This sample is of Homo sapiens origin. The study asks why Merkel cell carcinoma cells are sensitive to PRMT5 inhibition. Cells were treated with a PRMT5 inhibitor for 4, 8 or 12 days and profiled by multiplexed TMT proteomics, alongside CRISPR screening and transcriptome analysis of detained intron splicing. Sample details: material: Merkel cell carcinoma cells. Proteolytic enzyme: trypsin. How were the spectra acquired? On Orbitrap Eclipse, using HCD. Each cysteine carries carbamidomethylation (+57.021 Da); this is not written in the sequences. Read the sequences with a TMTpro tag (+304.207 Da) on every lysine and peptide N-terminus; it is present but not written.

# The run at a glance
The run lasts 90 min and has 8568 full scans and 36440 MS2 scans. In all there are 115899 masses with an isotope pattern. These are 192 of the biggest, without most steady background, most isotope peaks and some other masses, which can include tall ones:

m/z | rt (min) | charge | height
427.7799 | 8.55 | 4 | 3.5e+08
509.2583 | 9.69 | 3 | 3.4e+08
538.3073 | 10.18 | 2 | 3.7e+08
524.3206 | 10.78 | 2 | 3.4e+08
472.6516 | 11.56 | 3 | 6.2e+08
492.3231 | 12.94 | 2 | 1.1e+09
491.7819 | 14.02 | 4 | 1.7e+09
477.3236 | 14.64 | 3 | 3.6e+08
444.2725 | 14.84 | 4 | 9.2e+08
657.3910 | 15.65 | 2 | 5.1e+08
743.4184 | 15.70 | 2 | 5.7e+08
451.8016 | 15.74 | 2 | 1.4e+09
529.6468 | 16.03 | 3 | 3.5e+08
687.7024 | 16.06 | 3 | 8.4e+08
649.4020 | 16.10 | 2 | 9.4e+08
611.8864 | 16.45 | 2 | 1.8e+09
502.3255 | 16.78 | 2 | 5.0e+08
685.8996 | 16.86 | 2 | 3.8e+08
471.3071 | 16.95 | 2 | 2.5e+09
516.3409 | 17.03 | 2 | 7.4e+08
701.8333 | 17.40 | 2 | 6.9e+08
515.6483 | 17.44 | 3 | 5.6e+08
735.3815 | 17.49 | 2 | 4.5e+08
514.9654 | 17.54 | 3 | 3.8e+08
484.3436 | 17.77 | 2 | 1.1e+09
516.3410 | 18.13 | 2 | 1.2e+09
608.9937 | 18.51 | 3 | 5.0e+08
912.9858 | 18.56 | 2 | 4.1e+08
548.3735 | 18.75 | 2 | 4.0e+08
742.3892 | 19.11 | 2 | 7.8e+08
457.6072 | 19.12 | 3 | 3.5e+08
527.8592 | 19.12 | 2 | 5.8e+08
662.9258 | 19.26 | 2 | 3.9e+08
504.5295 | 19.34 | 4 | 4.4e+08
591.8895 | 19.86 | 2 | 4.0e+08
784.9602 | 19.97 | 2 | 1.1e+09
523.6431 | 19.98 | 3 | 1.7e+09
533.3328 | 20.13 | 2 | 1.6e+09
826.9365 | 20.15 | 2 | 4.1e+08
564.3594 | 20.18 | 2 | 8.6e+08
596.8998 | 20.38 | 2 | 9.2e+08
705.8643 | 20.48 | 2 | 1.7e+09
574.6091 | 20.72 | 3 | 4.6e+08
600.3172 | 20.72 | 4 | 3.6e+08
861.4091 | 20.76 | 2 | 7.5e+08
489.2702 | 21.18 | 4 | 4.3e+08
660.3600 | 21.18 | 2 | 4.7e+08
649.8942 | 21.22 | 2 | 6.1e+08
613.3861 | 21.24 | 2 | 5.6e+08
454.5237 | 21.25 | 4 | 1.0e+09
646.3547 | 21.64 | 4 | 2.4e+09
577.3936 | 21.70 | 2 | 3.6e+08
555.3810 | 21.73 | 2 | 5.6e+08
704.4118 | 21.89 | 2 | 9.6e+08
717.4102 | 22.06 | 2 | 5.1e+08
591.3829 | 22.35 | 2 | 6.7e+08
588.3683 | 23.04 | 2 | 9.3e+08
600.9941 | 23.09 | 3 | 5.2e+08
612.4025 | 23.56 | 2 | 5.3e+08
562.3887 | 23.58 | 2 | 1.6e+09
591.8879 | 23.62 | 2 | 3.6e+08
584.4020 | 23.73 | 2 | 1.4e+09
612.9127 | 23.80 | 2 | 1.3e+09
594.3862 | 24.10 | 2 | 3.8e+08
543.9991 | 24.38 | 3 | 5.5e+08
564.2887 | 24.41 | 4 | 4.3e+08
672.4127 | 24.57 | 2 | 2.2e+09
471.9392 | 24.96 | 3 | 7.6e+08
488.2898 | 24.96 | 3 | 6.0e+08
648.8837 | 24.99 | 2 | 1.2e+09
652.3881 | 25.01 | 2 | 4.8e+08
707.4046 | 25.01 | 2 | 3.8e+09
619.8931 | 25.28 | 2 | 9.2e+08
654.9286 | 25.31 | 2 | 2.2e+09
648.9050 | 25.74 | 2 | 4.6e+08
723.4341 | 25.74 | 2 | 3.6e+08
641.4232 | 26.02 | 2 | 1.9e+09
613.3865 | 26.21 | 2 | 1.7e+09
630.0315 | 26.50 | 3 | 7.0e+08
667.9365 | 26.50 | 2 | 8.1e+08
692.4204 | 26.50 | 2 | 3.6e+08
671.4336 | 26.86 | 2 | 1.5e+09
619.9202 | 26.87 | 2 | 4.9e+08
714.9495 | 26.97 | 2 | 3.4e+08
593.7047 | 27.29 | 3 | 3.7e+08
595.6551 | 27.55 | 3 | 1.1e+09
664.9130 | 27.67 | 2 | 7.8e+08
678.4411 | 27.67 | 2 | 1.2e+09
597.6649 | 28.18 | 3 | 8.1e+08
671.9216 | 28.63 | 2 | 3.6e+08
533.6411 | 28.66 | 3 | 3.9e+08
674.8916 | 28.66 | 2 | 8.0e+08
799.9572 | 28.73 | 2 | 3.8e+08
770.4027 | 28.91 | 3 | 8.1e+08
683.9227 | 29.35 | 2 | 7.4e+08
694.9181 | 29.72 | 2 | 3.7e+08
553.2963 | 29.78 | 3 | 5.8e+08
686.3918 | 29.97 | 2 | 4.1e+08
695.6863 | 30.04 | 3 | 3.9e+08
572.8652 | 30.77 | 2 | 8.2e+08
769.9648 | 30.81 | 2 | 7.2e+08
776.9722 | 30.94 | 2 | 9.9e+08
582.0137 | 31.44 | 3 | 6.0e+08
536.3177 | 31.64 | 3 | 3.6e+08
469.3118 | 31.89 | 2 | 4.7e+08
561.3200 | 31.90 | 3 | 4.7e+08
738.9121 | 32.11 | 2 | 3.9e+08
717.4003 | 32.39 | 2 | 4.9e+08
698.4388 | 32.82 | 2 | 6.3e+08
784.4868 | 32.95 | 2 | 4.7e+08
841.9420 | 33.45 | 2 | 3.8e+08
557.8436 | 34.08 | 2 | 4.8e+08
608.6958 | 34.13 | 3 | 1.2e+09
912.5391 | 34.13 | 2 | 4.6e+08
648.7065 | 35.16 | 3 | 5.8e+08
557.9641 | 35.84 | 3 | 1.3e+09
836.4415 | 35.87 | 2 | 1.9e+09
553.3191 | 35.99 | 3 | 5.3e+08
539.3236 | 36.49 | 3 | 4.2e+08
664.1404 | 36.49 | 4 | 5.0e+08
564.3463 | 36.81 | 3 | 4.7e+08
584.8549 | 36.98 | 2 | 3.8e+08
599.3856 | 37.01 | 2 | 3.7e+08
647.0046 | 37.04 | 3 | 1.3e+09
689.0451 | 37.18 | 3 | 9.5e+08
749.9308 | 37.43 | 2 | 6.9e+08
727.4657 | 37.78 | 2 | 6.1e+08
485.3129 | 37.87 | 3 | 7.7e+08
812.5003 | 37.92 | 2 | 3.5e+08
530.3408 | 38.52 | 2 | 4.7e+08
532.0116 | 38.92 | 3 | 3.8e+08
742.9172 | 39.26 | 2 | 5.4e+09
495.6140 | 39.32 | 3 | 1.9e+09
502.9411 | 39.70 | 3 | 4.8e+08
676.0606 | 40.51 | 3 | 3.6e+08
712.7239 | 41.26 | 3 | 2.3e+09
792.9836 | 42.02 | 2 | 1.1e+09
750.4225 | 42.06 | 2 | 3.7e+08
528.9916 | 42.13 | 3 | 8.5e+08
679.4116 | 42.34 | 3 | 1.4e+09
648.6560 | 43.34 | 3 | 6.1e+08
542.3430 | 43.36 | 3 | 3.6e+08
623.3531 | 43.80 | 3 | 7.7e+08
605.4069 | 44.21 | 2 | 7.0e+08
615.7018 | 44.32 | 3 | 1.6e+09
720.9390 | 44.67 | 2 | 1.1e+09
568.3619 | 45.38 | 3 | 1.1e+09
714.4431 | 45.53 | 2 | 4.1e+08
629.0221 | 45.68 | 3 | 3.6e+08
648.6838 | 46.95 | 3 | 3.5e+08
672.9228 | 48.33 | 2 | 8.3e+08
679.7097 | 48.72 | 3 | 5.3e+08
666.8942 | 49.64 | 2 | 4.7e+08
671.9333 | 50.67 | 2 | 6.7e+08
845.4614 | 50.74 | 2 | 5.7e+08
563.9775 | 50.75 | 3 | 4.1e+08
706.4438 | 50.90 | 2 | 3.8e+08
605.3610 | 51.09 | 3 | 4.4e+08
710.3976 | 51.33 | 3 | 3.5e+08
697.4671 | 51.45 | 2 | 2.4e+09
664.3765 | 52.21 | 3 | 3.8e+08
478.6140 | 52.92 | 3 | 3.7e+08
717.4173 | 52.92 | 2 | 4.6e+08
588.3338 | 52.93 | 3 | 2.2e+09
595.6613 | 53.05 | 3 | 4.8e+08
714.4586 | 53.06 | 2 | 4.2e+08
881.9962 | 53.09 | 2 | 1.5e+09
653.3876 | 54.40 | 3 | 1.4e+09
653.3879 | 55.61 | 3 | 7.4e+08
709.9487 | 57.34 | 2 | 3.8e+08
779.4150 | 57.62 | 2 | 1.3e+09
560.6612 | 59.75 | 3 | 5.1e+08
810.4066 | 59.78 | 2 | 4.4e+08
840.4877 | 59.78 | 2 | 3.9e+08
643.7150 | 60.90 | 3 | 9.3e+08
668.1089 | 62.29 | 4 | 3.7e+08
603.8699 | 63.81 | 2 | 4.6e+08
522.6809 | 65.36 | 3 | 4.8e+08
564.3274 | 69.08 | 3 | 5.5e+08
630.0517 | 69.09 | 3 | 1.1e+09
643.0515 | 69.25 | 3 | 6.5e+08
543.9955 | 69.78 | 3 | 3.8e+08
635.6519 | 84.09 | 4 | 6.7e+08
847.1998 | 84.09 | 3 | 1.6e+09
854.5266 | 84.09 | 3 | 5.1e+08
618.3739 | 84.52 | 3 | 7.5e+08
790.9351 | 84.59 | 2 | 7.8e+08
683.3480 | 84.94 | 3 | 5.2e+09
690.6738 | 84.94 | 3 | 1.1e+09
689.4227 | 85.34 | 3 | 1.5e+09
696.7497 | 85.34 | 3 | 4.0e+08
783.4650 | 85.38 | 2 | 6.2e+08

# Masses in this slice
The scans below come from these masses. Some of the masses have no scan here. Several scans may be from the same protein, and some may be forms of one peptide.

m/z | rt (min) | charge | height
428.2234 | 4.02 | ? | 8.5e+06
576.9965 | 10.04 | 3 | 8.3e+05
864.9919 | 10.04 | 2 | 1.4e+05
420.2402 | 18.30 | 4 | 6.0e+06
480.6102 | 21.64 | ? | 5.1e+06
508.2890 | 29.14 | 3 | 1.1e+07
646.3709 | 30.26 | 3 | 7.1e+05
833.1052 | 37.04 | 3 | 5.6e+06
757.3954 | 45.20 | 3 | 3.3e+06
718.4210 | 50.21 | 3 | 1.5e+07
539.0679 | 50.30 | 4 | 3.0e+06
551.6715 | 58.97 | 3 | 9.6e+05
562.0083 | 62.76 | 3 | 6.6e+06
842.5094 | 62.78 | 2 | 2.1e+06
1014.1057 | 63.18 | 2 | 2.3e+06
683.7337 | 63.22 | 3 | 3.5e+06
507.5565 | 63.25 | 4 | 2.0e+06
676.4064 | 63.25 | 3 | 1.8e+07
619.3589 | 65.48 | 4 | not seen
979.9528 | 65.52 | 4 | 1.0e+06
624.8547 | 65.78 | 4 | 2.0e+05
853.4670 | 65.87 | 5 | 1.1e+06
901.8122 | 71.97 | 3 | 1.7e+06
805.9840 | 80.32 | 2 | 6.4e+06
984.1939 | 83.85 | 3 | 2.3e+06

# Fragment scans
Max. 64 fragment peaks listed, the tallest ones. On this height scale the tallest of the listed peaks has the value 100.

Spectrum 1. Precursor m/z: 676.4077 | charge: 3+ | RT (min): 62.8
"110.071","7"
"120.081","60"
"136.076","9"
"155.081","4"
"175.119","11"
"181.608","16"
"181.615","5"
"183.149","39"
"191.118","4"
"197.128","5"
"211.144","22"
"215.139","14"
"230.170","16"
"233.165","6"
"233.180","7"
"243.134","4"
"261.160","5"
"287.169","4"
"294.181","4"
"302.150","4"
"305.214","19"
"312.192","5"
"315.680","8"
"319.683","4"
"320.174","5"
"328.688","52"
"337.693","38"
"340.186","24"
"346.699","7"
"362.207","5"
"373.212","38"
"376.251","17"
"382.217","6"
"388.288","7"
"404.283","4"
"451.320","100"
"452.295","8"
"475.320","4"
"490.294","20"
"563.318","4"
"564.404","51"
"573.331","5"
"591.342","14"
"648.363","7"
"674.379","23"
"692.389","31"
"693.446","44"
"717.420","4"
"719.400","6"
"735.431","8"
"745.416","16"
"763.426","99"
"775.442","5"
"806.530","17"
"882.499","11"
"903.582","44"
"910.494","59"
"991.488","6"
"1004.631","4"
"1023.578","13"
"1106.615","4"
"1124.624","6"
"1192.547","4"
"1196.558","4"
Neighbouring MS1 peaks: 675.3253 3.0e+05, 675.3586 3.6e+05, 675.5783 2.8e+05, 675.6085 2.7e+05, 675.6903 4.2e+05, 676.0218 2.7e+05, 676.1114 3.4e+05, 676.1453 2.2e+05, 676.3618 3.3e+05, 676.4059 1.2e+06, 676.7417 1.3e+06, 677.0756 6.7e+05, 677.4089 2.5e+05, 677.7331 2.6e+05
Peak annotations:
y1 451.320
y2 564.404
y3 693.446
y4 806.530
y5 903.582
y5++ 452.295
y6 1004.631
b1 376.251
b2 490.294
b3 591.342
b4 692.389
b5 763.426
b6 910.494
b7 1023.578
b8 1124.624
b3-H2O 573.331
b4-H2O 674.379
b5-H2O 745.416
b8-H2O 1106.615
a5 735.431
a6 882.499
int PL-CO 183.149
int LT-H2O 197.128
int PL 211.144
int LT 215.139
int FL-CO 233.165
int LE 243.134
int FL 261.160
int LTP-H2O 294.181
int LTP 312.192
int PLE 340.186
int FLT 362.207
F immonium 120.081
cleaved tag 305.214
Interpretation: ANTTAFLTPLEIK
Match confidence: 99%
Source protein: CD2-associated protein (CD2AP, Q9Y5K6)

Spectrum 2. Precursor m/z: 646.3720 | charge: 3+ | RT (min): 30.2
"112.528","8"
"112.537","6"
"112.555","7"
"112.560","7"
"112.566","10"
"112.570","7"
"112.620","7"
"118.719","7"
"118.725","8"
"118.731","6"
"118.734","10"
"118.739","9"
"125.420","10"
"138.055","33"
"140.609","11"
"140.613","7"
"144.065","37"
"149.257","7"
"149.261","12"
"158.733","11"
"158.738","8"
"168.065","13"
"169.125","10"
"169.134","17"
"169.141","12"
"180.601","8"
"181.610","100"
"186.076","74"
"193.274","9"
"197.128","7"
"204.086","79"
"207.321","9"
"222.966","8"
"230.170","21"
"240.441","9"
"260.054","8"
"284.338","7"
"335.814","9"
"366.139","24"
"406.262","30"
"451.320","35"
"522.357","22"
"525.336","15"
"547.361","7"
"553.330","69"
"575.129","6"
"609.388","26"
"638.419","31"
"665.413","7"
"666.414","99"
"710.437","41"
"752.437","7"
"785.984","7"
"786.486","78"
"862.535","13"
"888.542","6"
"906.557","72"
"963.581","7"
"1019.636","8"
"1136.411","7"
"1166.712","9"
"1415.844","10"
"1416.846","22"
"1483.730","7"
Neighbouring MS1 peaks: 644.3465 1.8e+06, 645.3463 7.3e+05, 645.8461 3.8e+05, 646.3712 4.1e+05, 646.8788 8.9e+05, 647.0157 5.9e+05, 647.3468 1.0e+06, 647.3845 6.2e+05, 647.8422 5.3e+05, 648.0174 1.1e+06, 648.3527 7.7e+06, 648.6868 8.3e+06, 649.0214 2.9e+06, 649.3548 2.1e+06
Peak annotations:
y1 451.320
y2 522.357
y3 609.388
y4 710.437
y6 906.557
y7 1019.636
y8 1166.712
b1 406.262
b2 553.330
b3 666.414
b5 862.535
b6 963.581
y6-H2O 888.542
a2 525.336
a3 638.419
ox HexNAc fragment 138.055
ox HexNAc fragment 144.065
ox HexNAc-2H2O 168.065
ox HexNAc-H2O 186.076
ox HexNAc 204.086
ox HexHexNAc 366.139
Y0++ 786.486
int PV-CO 169.134
int PV 197.128
Interpretation: TFIPVTSAK + O-linked sugar of composition HexNAc1Hex1 (+365.132 Da) (site open)
Match confidence: 90%
Source protein: CD44 antigen (CD44, P16070)

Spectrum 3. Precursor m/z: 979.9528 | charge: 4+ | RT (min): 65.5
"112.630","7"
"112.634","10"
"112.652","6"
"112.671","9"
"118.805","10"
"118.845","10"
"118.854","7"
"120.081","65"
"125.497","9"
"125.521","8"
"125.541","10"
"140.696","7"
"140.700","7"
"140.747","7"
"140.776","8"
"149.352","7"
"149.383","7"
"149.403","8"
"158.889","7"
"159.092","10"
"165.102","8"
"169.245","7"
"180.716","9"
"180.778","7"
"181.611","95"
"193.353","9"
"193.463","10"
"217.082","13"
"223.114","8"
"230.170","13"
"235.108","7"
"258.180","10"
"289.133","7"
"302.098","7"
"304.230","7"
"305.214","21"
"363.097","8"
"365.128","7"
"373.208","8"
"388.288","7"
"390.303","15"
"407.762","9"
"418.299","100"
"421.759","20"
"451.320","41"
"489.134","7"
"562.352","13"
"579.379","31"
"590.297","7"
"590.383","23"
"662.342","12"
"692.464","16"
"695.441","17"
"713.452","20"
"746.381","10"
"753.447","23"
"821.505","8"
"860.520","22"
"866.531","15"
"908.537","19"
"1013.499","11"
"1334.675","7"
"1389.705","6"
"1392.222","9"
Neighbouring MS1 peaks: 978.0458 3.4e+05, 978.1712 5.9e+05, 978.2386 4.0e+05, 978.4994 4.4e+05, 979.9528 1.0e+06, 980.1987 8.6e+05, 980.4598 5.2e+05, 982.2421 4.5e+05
Peak annotations:
y1 451.320
y2 579.379
y3 692.464
y4 821.505
y5 908.537
b1 418.299
b4 713.452
b5 860.520
y2-NH3 562.352
b4-H2O 695.441
a1 390.303
int GED 302.098
int CSD 363.097
int FCG 365.128
int PPTFF 590.297
F immonium 120.081
cleaved tag 305.214
Interpretation: LPPTFFCGVCSDTDEDN(+0.98)GNGEDFQSELQK picked at isotope +1
Match confidence: 45%
Runners-up: LPPTFFCGVCSDTDEDNGN(+0.98)GEDFQSELQK picked at isotope +1, 45%
Source protein: E3 SUMO-protein ligase RanBP2 (RANBP2, P49792)

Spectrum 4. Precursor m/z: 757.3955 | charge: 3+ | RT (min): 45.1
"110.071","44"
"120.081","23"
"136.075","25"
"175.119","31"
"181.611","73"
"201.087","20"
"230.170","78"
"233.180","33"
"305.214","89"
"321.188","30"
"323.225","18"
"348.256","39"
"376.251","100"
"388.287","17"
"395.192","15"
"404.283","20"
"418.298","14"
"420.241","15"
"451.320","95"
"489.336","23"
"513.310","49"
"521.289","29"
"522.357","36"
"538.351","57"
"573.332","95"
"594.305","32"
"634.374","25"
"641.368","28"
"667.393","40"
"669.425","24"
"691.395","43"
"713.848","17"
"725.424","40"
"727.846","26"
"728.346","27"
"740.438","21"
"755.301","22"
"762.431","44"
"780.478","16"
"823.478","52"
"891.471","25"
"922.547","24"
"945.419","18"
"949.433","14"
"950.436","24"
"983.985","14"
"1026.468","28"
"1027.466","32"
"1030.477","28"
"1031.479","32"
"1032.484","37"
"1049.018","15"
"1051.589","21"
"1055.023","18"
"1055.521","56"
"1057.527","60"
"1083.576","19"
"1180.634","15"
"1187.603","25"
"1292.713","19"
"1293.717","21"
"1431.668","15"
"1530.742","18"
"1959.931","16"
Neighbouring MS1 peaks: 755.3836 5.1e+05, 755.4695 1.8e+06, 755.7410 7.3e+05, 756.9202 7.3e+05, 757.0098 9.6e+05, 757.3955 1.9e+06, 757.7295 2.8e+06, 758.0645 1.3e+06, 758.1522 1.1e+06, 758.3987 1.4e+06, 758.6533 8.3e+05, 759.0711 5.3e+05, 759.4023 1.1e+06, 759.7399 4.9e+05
Peak annotations:
y1 451.320
y2 522.357
y3 669.425
y7 1187.603
y7++ 594.305
y9 1431.668
y10 1530.742
b1 376.251
b2 513.310
b3 641.368
b3++ 321.188
b4 740.438
b7 1083.576
b10++ 727.846
a1 348.256
H immonium 110.071
F immonium 120.081
Y immonium 136.075
cleaved tag 305.214
b10++ iso1 728.346
Interpretation: AHQVVEDGYEFFAK and a sodium ion in place of a proton (+21.982 Da), position not fixed by the fragments
Match confidence: 90%
Source protein: Serine/threonine-protein phosphatase PP1-alpha catalytic subunit (PPP1CA, P62136) (or a close relative)

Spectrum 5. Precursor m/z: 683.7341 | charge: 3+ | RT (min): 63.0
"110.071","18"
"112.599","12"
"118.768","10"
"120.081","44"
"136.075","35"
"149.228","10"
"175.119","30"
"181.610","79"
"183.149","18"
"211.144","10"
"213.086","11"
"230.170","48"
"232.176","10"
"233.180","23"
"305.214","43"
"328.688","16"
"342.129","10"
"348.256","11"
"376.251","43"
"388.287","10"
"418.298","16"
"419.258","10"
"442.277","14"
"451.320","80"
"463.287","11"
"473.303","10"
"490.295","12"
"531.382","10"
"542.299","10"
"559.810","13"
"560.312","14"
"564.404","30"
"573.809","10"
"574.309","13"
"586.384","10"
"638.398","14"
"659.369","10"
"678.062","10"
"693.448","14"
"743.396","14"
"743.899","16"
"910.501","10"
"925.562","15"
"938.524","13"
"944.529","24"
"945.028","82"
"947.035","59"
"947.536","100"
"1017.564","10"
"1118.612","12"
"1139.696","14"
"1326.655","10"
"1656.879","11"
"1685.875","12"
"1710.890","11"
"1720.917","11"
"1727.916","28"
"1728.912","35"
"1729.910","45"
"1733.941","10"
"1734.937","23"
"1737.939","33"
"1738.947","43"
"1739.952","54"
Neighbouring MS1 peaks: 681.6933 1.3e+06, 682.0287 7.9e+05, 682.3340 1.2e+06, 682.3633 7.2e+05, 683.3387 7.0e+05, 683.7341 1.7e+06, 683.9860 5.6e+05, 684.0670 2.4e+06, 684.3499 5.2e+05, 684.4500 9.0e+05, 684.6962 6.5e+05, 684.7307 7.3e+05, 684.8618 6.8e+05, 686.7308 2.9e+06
Against scan 1, the neutral mass is about 21.98 Da heavier. Shared peaks include scan 1's b1, b2, b6, y1 and y2. Moved by the same mass, divided by the ion's charge: that scan's y5 to 925.562, y5++ to 463.287.
Peak annotations:
y1 451.320
y2 564.404
y5 925.562
y5++ 463.287
y7 1139.696
b1 376.251
b2 490.295
b6 910.501
a1 348.256
precursor-NH3+++ 678.062
F immonium 120.081
cleaved tag 305.214
Interpretation: ANTTAFLTPLEIK plus a sodium ion in place of a proton (+21.982 Da), site not determined
Match confidence: 90%
Source protein: CD2-associated protein (CD2AP, Q9Y5K6)

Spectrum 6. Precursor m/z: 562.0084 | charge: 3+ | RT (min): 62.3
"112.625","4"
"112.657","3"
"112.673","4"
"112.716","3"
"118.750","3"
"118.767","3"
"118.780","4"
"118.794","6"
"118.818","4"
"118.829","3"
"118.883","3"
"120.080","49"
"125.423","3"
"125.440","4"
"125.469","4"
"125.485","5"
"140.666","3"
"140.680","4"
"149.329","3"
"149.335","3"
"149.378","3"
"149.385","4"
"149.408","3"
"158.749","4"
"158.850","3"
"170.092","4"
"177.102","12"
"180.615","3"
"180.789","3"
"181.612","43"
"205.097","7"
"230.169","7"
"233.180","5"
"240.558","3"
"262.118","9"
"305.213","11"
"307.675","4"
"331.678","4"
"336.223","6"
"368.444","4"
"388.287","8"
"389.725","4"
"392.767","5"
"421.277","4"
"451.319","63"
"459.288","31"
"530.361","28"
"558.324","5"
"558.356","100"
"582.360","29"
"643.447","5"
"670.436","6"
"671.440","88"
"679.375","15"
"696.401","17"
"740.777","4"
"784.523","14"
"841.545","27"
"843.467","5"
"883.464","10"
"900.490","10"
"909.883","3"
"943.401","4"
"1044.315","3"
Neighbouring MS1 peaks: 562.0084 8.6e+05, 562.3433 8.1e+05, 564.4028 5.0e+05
Peak annotations:
y1 451.319
y2 582.360
y3 696.401
y4 843.467
y5 900.490
b2 459.288
b3 558.356
b4 671.440
b5 784.523
b6 841.545
y3-NH3 679.375
y5-NH3 883.464
a3 530.361
a4 643.447
int GF-CO 177.102
int GF 205.097
int FN 262.118
F immonium 120.080
cleaved tag 305.213
Interpretation: PGVLLGFNMK
Match confidence: 99%
Source protein: Activity-dependent neuroprotector homeobox protein (ADNP, Q9H2P0)

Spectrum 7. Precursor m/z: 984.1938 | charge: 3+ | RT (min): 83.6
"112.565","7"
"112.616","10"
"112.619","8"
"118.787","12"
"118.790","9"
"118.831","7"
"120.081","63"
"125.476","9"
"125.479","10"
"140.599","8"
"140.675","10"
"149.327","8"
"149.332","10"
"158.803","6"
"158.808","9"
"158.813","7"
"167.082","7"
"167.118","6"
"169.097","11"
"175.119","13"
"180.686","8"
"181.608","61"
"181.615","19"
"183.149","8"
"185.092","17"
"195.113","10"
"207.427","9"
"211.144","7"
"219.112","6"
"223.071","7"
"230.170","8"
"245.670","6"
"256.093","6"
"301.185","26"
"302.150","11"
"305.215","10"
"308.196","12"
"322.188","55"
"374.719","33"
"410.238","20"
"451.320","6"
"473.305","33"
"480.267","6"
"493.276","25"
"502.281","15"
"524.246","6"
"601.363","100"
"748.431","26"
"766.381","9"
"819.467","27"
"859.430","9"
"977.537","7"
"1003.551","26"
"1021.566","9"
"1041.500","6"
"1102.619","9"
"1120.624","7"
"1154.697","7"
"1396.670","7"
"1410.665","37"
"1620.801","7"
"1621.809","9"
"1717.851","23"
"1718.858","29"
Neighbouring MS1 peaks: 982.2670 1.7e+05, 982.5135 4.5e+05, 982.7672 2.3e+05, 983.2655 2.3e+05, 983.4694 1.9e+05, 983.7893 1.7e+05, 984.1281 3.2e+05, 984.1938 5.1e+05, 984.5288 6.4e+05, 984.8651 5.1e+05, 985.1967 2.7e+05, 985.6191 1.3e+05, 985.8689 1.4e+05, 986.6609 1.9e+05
Peak annotations:
y1 175.119
y2 322.188
y3++ 219.112
y4 524.246
y6 766.381
y8 1041.500
y12 1410.665
y14 1620.801
y15 1717.851
y15++ 859.430
b2 473.305
b3 601.363
b4 748.431
b5 819.467
b7 1021.566
b8 1120.624
b7-H2O 1003.551
b8-H2O 1102.619
int PP-CO 167.118
int PA 169.097
int LP-CO 183.149
int PP 195.113
int LP 211.144
int LPP 308.196
int PIPAN 493.276
F immonium 120.081
cleaved tag 305.215
y14 iso1 1621.809
y15 iso1 1718.858
Interpretation: PAQFATTVLPPIPANSFQLESDFR
Match confidence: 99%
Source protein: RNA polymerase II-associated protein 3 (RPAP3, Q9H6T3)

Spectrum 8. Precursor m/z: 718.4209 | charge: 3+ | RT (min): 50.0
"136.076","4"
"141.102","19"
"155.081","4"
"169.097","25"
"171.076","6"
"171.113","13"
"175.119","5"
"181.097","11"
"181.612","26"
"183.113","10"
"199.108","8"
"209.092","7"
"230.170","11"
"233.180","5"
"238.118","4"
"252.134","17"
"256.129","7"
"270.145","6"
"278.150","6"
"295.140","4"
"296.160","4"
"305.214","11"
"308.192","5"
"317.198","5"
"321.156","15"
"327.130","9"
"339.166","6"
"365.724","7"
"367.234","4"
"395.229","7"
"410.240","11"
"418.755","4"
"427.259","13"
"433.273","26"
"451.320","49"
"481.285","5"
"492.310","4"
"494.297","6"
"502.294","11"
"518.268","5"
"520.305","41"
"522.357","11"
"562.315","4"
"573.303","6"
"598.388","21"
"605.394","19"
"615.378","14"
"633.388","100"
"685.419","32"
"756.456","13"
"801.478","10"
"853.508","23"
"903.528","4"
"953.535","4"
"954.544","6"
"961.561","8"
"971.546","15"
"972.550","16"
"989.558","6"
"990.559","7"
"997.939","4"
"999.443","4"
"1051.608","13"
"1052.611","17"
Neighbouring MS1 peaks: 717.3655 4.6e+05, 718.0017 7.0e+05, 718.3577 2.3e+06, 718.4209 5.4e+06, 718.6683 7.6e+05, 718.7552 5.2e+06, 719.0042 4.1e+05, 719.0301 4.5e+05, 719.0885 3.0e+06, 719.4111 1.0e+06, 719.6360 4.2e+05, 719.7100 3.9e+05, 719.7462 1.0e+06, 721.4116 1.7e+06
Peak annotations:
y1 451.320
y2 598.388
y3 685.419
y4 756.456
y5 853.508
y5++ 427.259
y7 1051.608
b1 433.273
b2 520.305
b3 633.388
b5 801.478
b7 989.558
b2-H2O 502.294
b3-H2O 615.378
b7-H2O 971.546
a2 492.310
a3 605.394
a7 961.561
int PA-CO 141.102
int PA 169.097
int PT-CO 171.113
int PT-H2O 181.097
int PT 199.108
int PAS-H2O 238.118
int PAT-H2O 252.134
int PAS 256.129
int PAT 270.145
int PTP-H2O 278.150
int PTP 296.160
cleaved tag 305.214
b7-H2O iso1 972.550
b7 iso1 990.559
Interpretation: QSLPATSIPTPASFK
Match confidence: 99%
Source protein: E3 SUMO-protein ligase RanBP2 (RANBP2, P49792)

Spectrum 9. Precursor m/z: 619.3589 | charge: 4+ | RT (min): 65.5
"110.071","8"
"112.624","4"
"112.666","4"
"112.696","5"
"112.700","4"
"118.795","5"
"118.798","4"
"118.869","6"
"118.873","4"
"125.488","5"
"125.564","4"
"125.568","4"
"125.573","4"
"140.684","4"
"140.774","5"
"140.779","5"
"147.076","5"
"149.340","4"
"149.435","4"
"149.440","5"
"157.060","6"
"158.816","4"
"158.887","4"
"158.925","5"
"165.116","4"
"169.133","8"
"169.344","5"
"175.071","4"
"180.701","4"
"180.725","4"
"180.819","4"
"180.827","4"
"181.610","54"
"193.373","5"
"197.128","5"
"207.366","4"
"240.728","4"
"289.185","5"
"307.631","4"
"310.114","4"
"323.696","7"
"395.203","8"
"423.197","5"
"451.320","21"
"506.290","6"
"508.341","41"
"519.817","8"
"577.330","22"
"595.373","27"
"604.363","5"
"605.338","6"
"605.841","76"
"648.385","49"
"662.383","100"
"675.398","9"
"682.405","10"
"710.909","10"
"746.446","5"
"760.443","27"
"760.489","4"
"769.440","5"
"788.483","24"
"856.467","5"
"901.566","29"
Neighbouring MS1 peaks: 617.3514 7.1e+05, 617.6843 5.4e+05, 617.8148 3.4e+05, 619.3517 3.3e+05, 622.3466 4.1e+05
Peak annotations:
y1 451.320
y2 508.341
y3 595.373
y4 682.405
y5 769.440
y6 856.467
b3 604.363
b4 675.398
b5 788.483
b6 901.566
b7++ 519.817
b8++ 577.330
b9++ 605.841
b10++ 662.383
b11++ 710.909
b12++ 760.443
y3-H2O++ 289.185
a5 760.489
int SS-CO 147.076
int SS-H2O 157.060
int PV-CO 169.133
int SS 175.071
int PV 197.128
int HDG 310.114
int LHDG 423.197
H immonium 110.071
Interpretation: DLAALLHDGIPVVSSSSGK
Match confidence: 99%
Source protein: Apoptotic protease-activating factor 1 (APAF1, O14727)

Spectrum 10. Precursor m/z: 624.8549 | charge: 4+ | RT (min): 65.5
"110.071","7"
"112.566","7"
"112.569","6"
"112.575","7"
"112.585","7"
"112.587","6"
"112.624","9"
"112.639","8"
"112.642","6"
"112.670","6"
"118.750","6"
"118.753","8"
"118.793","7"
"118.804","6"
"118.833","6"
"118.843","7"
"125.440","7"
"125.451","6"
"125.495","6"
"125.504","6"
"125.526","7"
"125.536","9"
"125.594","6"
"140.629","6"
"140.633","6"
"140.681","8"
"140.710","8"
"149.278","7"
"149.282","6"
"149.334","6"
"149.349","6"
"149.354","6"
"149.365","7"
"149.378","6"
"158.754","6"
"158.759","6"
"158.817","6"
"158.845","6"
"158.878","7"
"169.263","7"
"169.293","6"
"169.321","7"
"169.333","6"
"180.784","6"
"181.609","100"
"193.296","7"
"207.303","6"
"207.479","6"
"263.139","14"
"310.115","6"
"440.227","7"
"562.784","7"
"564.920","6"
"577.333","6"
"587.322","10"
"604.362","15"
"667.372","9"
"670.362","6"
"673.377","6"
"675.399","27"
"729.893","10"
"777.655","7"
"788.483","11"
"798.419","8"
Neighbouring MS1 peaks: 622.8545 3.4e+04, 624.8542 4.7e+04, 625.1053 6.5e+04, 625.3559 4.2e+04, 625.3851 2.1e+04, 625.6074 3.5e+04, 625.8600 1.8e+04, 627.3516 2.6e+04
Peak annotations:
y12++ 729.893
y13++ 798.419
b3 604.362
b4 675.399
b5 788.483
b10++ 673.377
H immonium 110.071
Interpretation: DLAALLHDGIPVVSSSSGK with a sodium ion in place of a proton (+21.982 Da) (unlocalised)
Match confidence: 40%
Source protein: Apoptotic protease-activating factor 1 (APAF1, O14727), if the peptide is right

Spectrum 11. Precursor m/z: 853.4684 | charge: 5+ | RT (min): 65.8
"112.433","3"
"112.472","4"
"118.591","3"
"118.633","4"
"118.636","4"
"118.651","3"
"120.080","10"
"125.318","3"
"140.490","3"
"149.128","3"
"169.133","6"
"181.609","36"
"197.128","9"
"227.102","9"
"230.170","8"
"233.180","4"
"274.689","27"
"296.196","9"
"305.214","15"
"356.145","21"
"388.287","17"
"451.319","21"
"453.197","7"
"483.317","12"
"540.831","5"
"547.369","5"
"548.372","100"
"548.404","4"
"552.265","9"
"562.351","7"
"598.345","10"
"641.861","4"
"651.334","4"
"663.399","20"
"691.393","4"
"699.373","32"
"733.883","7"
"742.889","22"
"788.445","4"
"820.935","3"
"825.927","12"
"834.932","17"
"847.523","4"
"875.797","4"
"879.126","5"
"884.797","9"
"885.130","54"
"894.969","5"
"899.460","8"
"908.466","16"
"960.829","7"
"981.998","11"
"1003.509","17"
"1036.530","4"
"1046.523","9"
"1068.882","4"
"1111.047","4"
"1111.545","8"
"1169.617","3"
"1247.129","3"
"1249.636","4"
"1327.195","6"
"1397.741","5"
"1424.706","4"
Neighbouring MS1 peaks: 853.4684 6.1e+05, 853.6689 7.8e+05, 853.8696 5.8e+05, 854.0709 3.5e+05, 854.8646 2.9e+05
Peak annotations:
y1 451.319
y2 548.372
y2++ 274.689
y3 663.399
y5 847.523
b3++ 483.317
b4++ 540.831
b5++ 598.345
b6++ 641.861
b7 1397.741
b7++ 699.373
b8++ 742.889
b10++ 834.932
b11++ 908.466
b12++ 981.998
b13++ 1046.523
b14++ 1111.047
b15++ 1327.195
b15+++ 885.130
b18+++ 1003.509
b20+++ 1068.882
b8-H2O++ 733.883
b10-H2O++ 825.927
b11-H2O++ 899.460
int PV-CO 169.133
int PV 197.128
int PE 227.102
int PVV 296.196
int PEE 356.145
int PEEP 453.197
int PEEPV 552.265
int EK 562.351
int PEEPVV 651.334
int EEK 691.393
int EEKP 788.445
F immonium 120.080
cleaved tag 305.214
b14++ iso1 1111.545
Interpretation: KLDDDSDSPSFFEEKPEEPVVLALDPK
Match confidence: 99%
Source protein: Activity-dependent neuroprotector homeobox protein (ADNP, Q9H2P0)

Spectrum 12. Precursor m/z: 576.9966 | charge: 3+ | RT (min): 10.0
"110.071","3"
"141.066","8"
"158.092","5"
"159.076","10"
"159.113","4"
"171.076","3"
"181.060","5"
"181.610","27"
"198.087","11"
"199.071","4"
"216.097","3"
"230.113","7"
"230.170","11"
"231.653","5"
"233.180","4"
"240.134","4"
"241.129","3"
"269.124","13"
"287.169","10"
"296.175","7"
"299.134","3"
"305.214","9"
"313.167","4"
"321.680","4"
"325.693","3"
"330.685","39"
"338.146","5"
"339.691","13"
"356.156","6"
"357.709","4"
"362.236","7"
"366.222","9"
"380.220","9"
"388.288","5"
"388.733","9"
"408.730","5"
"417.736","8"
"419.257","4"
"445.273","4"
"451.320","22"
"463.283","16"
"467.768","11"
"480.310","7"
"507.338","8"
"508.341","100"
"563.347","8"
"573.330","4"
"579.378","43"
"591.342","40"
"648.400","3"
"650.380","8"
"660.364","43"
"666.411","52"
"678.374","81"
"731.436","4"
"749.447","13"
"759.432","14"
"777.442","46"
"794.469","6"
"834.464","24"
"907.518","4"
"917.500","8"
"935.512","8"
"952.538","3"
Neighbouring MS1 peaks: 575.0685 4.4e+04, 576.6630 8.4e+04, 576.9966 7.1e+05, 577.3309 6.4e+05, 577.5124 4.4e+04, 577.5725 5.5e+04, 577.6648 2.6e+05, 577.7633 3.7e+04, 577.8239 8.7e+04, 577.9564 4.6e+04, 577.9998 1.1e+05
Peak annotations:
y1 451.320
y2 508.341
y3 579.378
y4 666.411
y5 794.469
y7 952.538
y9+++ 380.220
b1 362.236
b2 463.283
b3 591.342
b4 678.374
b5 777.442
b6 834.464
b7 935.512
y4-H2O 648.400
y5-H2O++ 388.733
y7-H2O++ 467.768
b2-H2O 445.273
b3-H2O 573.330
b4-H2O 660.364
b5-H2O 759.432
b7-H2O 917.500
a3 563.347
a4 650.380
a5 749.447
a7 907.518
int GT-H2O 141.066
int GT 159.076
int QS-H2O 198.087
int QS 216.097
int TQ 230.113
cleaved tag 305.214
Interpretation: GTQSVGTQSAGK
Match confidence: 99%
Source protein: E3 SUMO-protein ligase RanBP2 (RANBP2, P49792)

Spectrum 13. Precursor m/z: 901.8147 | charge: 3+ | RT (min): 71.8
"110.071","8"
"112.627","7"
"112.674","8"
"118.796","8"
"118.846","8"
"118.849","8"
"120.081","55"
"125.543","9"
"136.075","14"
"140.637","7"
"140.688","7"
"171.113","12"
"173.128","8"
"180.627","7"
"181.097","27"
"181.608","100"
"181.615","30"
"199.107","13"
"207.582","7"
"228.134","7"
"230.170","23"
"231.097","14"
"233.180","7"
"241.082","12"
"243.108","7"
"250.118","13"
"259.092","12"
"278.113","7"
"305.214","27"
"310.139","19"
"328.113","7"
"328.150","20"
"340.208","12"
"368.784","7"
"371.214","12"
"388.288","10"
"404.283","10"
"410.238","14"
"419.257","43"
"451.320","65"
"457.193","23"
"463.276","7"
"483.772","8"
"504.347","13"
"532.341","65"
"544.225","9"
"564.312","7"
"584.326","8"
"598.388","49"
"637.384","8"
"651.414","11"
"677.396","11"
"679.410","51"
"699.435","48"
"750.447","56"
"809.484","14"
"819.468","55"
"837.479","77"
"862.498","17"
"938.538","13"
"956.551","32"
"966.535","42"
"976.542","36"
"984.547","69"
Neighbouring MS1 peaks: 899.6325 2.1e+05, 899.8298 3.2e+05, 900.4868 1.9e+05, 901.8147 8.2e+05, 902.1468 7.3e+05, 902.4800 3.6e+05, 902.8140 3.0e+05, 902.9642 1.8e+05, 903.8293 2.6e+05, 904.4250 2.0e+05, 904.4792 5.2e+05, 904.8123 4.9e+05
Peak annotations:
y1 451.320
y2 598.388
y3 699.435
y4 862.498
y5 976.542
b1 419.257
b2 532.341
b3 679.410
b4 750.447
b5 837.479
b6 984.547
b5-H2O 819.468
b6-H2O 966.535
a2 504.347
a3 651.414
a5 809.484
a6 956.551
int PT-CO 171.113
int PT-H2O 181.097
int PT 199.107
int IN 228.134
int TE 231.097
int EE-H2O 241.082
int NY-CO 250.118
int EE 259.092
int NY 278.113
int PTE-H2O 310.139
int PTE 328.150
int PTEE 457.193
int PTEES 544.225
F immonium 120.081
Y immonium 136.075
cleaved tag 305.214
Interpretation: NLFASFPTEESSINYTFK
Match confidence: 99%
Source protein: E3 SUMO-protein ligase RanBP2 (RANBP2, P49792)

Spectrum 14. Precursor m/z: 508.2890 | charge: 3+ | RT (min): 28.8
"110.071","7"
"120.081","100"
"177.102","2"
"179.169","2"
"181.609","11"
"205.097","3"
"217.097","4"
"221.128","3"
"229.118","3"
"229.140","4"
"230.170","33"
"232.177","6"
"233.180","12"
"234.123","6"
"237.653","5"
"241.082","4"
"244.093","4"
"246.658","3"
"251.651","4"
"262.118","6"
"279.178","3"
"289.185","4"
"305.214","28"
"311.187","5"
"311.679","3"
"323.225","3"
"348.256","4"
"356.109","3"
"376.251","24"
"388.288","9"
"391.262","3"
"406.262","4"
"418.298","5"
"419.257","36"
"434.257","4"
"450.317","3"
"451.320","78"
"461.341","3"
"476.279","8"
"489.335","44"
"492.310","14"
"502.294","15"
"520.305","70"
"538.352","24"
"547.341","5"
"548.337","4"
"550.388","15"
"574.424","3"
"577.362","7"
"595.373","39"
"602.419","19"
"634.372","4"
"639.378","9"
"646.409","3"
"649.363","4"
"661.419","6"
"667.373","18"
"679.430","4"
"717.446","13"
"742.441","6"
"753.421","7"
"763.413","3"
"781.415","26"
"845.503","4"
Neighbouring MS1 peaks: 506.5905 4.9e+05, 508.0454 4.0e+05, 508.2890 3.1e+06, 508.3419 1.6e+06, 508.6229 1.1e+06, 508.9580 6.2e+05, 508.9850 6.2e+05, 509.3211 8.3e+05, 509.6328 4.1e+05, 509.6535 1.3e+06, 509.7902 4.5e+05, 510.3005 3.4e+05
Peak annotations:
y1 451.320
y2 538.352
y3 595.373
y4 742.441
b1 419.257
b2 520.305
b3 667.373
b4 781.415
y3-H2O 577.362
y3-H2O++ 289.185
b3-H2O 649.363
a1 391.262
a2 492.310
a3 639.378
a4 753.421
int FG-CO 177.102
int FG 205.097
int FN-CO 234.123
int FN 262.118
F immonium 120.081
cleaved tag 305.214
Interpretation: NTFNFGSK
Match confidence: 99%
Source protein: E3 SUMO-protein ligase RanBP2 (RANBP2, P49792)

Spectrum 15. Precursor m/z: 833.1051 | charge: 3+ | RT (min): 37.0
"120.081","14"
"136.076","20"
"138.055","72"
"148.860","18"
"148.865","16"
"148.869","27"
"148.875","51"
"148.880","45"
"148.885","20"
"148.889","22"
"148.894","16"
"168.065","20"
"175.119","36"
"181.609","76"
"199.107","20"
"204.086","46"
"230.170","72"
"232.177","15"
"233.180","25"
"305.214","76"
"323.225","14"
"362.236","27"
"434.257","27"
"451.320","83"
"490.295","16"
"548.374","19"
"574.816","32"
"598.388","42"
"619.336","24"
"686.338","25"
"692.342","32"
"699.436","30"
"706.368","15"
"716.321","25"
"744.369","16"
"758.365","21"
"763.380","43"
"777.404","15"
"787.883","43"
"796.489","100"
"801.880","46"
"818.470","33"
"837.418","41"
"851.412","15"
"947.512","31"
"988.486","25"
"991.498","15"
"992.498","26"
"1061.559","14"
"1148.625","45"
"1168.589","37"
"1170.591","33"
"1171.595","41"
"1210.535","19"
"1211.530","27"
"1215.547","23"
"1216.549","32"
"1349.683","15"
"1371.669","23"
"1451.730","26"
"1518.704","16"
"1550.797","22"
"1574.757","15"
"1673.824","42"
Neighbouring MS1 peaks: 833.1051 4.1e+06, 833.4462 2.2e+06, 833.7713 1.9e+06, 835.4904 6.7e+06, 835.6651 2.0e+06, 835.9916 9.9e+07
Peak annotations: none
Interpretation: unassigned

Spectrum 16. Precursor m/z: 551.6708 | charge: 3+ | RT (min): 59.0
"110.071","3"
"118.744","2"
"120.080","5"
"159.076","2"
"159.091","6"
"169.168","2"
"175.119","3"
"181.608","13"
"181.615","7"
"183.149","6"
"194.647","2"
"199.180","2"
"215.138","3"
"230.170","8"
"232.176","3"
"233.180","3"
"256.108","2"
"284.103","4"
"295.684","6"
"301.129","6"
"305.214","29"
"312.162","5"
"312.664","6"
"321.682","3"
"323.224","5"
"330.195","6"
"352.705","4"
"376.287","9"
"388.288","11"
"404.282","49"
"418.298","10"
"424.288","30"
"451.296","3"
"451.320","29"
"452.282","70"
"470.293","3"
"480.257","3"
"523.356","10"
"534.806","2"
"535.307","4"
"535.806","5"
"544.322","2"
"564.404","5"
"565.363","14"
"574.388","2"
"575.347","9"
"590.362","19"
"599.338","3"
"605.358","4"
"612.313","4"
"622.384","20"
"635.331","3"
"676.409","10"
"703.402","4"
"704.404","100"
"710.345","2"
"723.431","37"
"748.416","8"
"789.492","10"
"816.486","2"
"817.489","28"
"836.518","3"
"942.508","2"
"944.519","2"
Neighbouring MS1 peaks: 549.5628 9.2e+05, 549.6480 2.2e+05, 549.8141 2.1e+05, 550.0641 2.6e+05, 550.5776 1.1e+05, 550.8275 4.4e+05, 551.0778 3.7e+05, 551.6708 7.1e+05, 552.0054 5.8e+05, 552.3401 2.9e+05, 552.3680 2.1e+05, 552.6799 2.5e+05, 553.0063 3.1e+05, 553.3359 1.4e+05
Peak annotations:
y1 451.320
y2 565.363
y3 622.384
y4 723.431
y5 836.518
b1 404.282
b2 590.362
b3 704.404
b4 817.489
y3-NH3 605.358
a1 376.287
a3 676.409
a4 789.492
int TG 159.076
int IT 215.138
int WN 301.129
W immonium 159.091
cleaved tag 305.214
Interpretation: VWNIITGNK
Match confidence: 99%
Source protein: Apoptotic protease-activating factor 1 (APAF1, O14727)

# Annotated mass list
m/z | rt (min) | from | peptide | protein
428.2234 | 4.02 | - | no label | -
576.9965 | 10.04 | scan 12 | GTQSVGTQSAGK | RANBP2
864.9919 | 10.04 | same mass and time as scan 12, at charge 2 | GTQSVGTQSAGK | RANBP2
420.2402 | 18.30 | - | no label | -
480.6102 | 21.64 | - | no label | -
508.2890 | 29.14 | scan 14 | NTFNFGSK | RANBP2
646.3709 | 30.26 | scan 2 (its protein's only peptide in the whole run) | TFIPVTSAK, carrying O-linked sugar of composition HexNAc1Hex1 (+365.132 Da) at an undetermined site | CD44 (rests on one peptide)
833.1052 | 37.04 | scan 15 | no label | -
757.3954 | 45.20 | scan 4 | AHQVVEDGYEFFAK with a sodium ion in place of a proton (+21.982 Da) (unlocalised) | PPP1CA (or a close relative)
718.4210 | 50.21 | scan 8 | QSLPATSIPTPASFK | RANBP2
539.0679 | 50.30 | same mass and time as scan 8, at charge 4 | QSLPATSIPTPASFK | RANBP2
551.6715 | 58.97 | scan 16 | VWNIITGNK | APAF1
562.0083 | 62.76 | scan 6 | PGVLLGFNMK | ADNP
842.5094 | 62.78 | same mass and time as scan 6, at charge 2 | PGVLLGFNMK | ADNP
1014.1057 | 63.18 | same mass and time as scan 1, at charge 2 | ANTTAFLTPLEIK | CD2AP
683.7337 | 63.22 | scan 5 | ANTTAFLTPLEIK, carrying a sodium ion in place of a proton (+21.982 Da) at an undetermined site | CD2AP
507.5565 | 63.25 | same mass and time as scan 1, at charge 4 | ANTTAFLTPLEIK | CD2AP
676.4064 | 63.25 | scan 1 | ANTTAFLTPLEIK | CD2AP
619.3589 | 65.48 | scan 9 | DLAALLHDGIPVVSSSSGK | APAF1
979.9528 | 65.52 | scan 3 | LPPTFFCGVCSDTDEDN(+0.98)GNGEDFQSELQK picked at isotope +1 (uncertain) | RANBP2
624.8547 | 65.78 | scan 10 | DLAALLHDGIPVVSSSSGK, carrying a sodium ion in place of a proton (+21.982 Da) at an undetermined site (only a guess) | APAF1, if the peptide is right
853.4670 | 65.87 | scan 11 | KLDDDSDSPSFFEEKPEEPVVLALDPK | ADNP
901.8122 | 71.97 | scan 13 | NLFASFPTEESSINYTFK | RANBP2
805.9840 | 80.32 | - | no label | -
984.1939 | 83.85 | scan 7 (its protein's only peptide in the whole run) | PAQFATTVLPPIPANSFQLESDFR | RPAP3 (rests on one peptide)

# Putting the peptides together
- Scans 3, 8, 12, 13 and 14: 5 peptides of E3 SUMO-protein ligase RanBP2 (RANBP2, P49792). These scans cover residues 1097-1104, 1508-1522, 2595-2612, 2731-2759 and 2881-2892 of its 3224 residues.
- Scans 6 and 11: 2 peptides of Activity-dependent neuroprotector homeobox protein (ADNP, Q9H2P0). These scans cover residues 731-757 and 820-829 of its 1102 residues.
- Scans 9 and 16: 2 peptides of Apoptotic protease-activating factor 1 (APAF1, O14727). These scans cover residues 82-100 and 1069-1077 of its 1248 residues. Scan 10 may belong here too.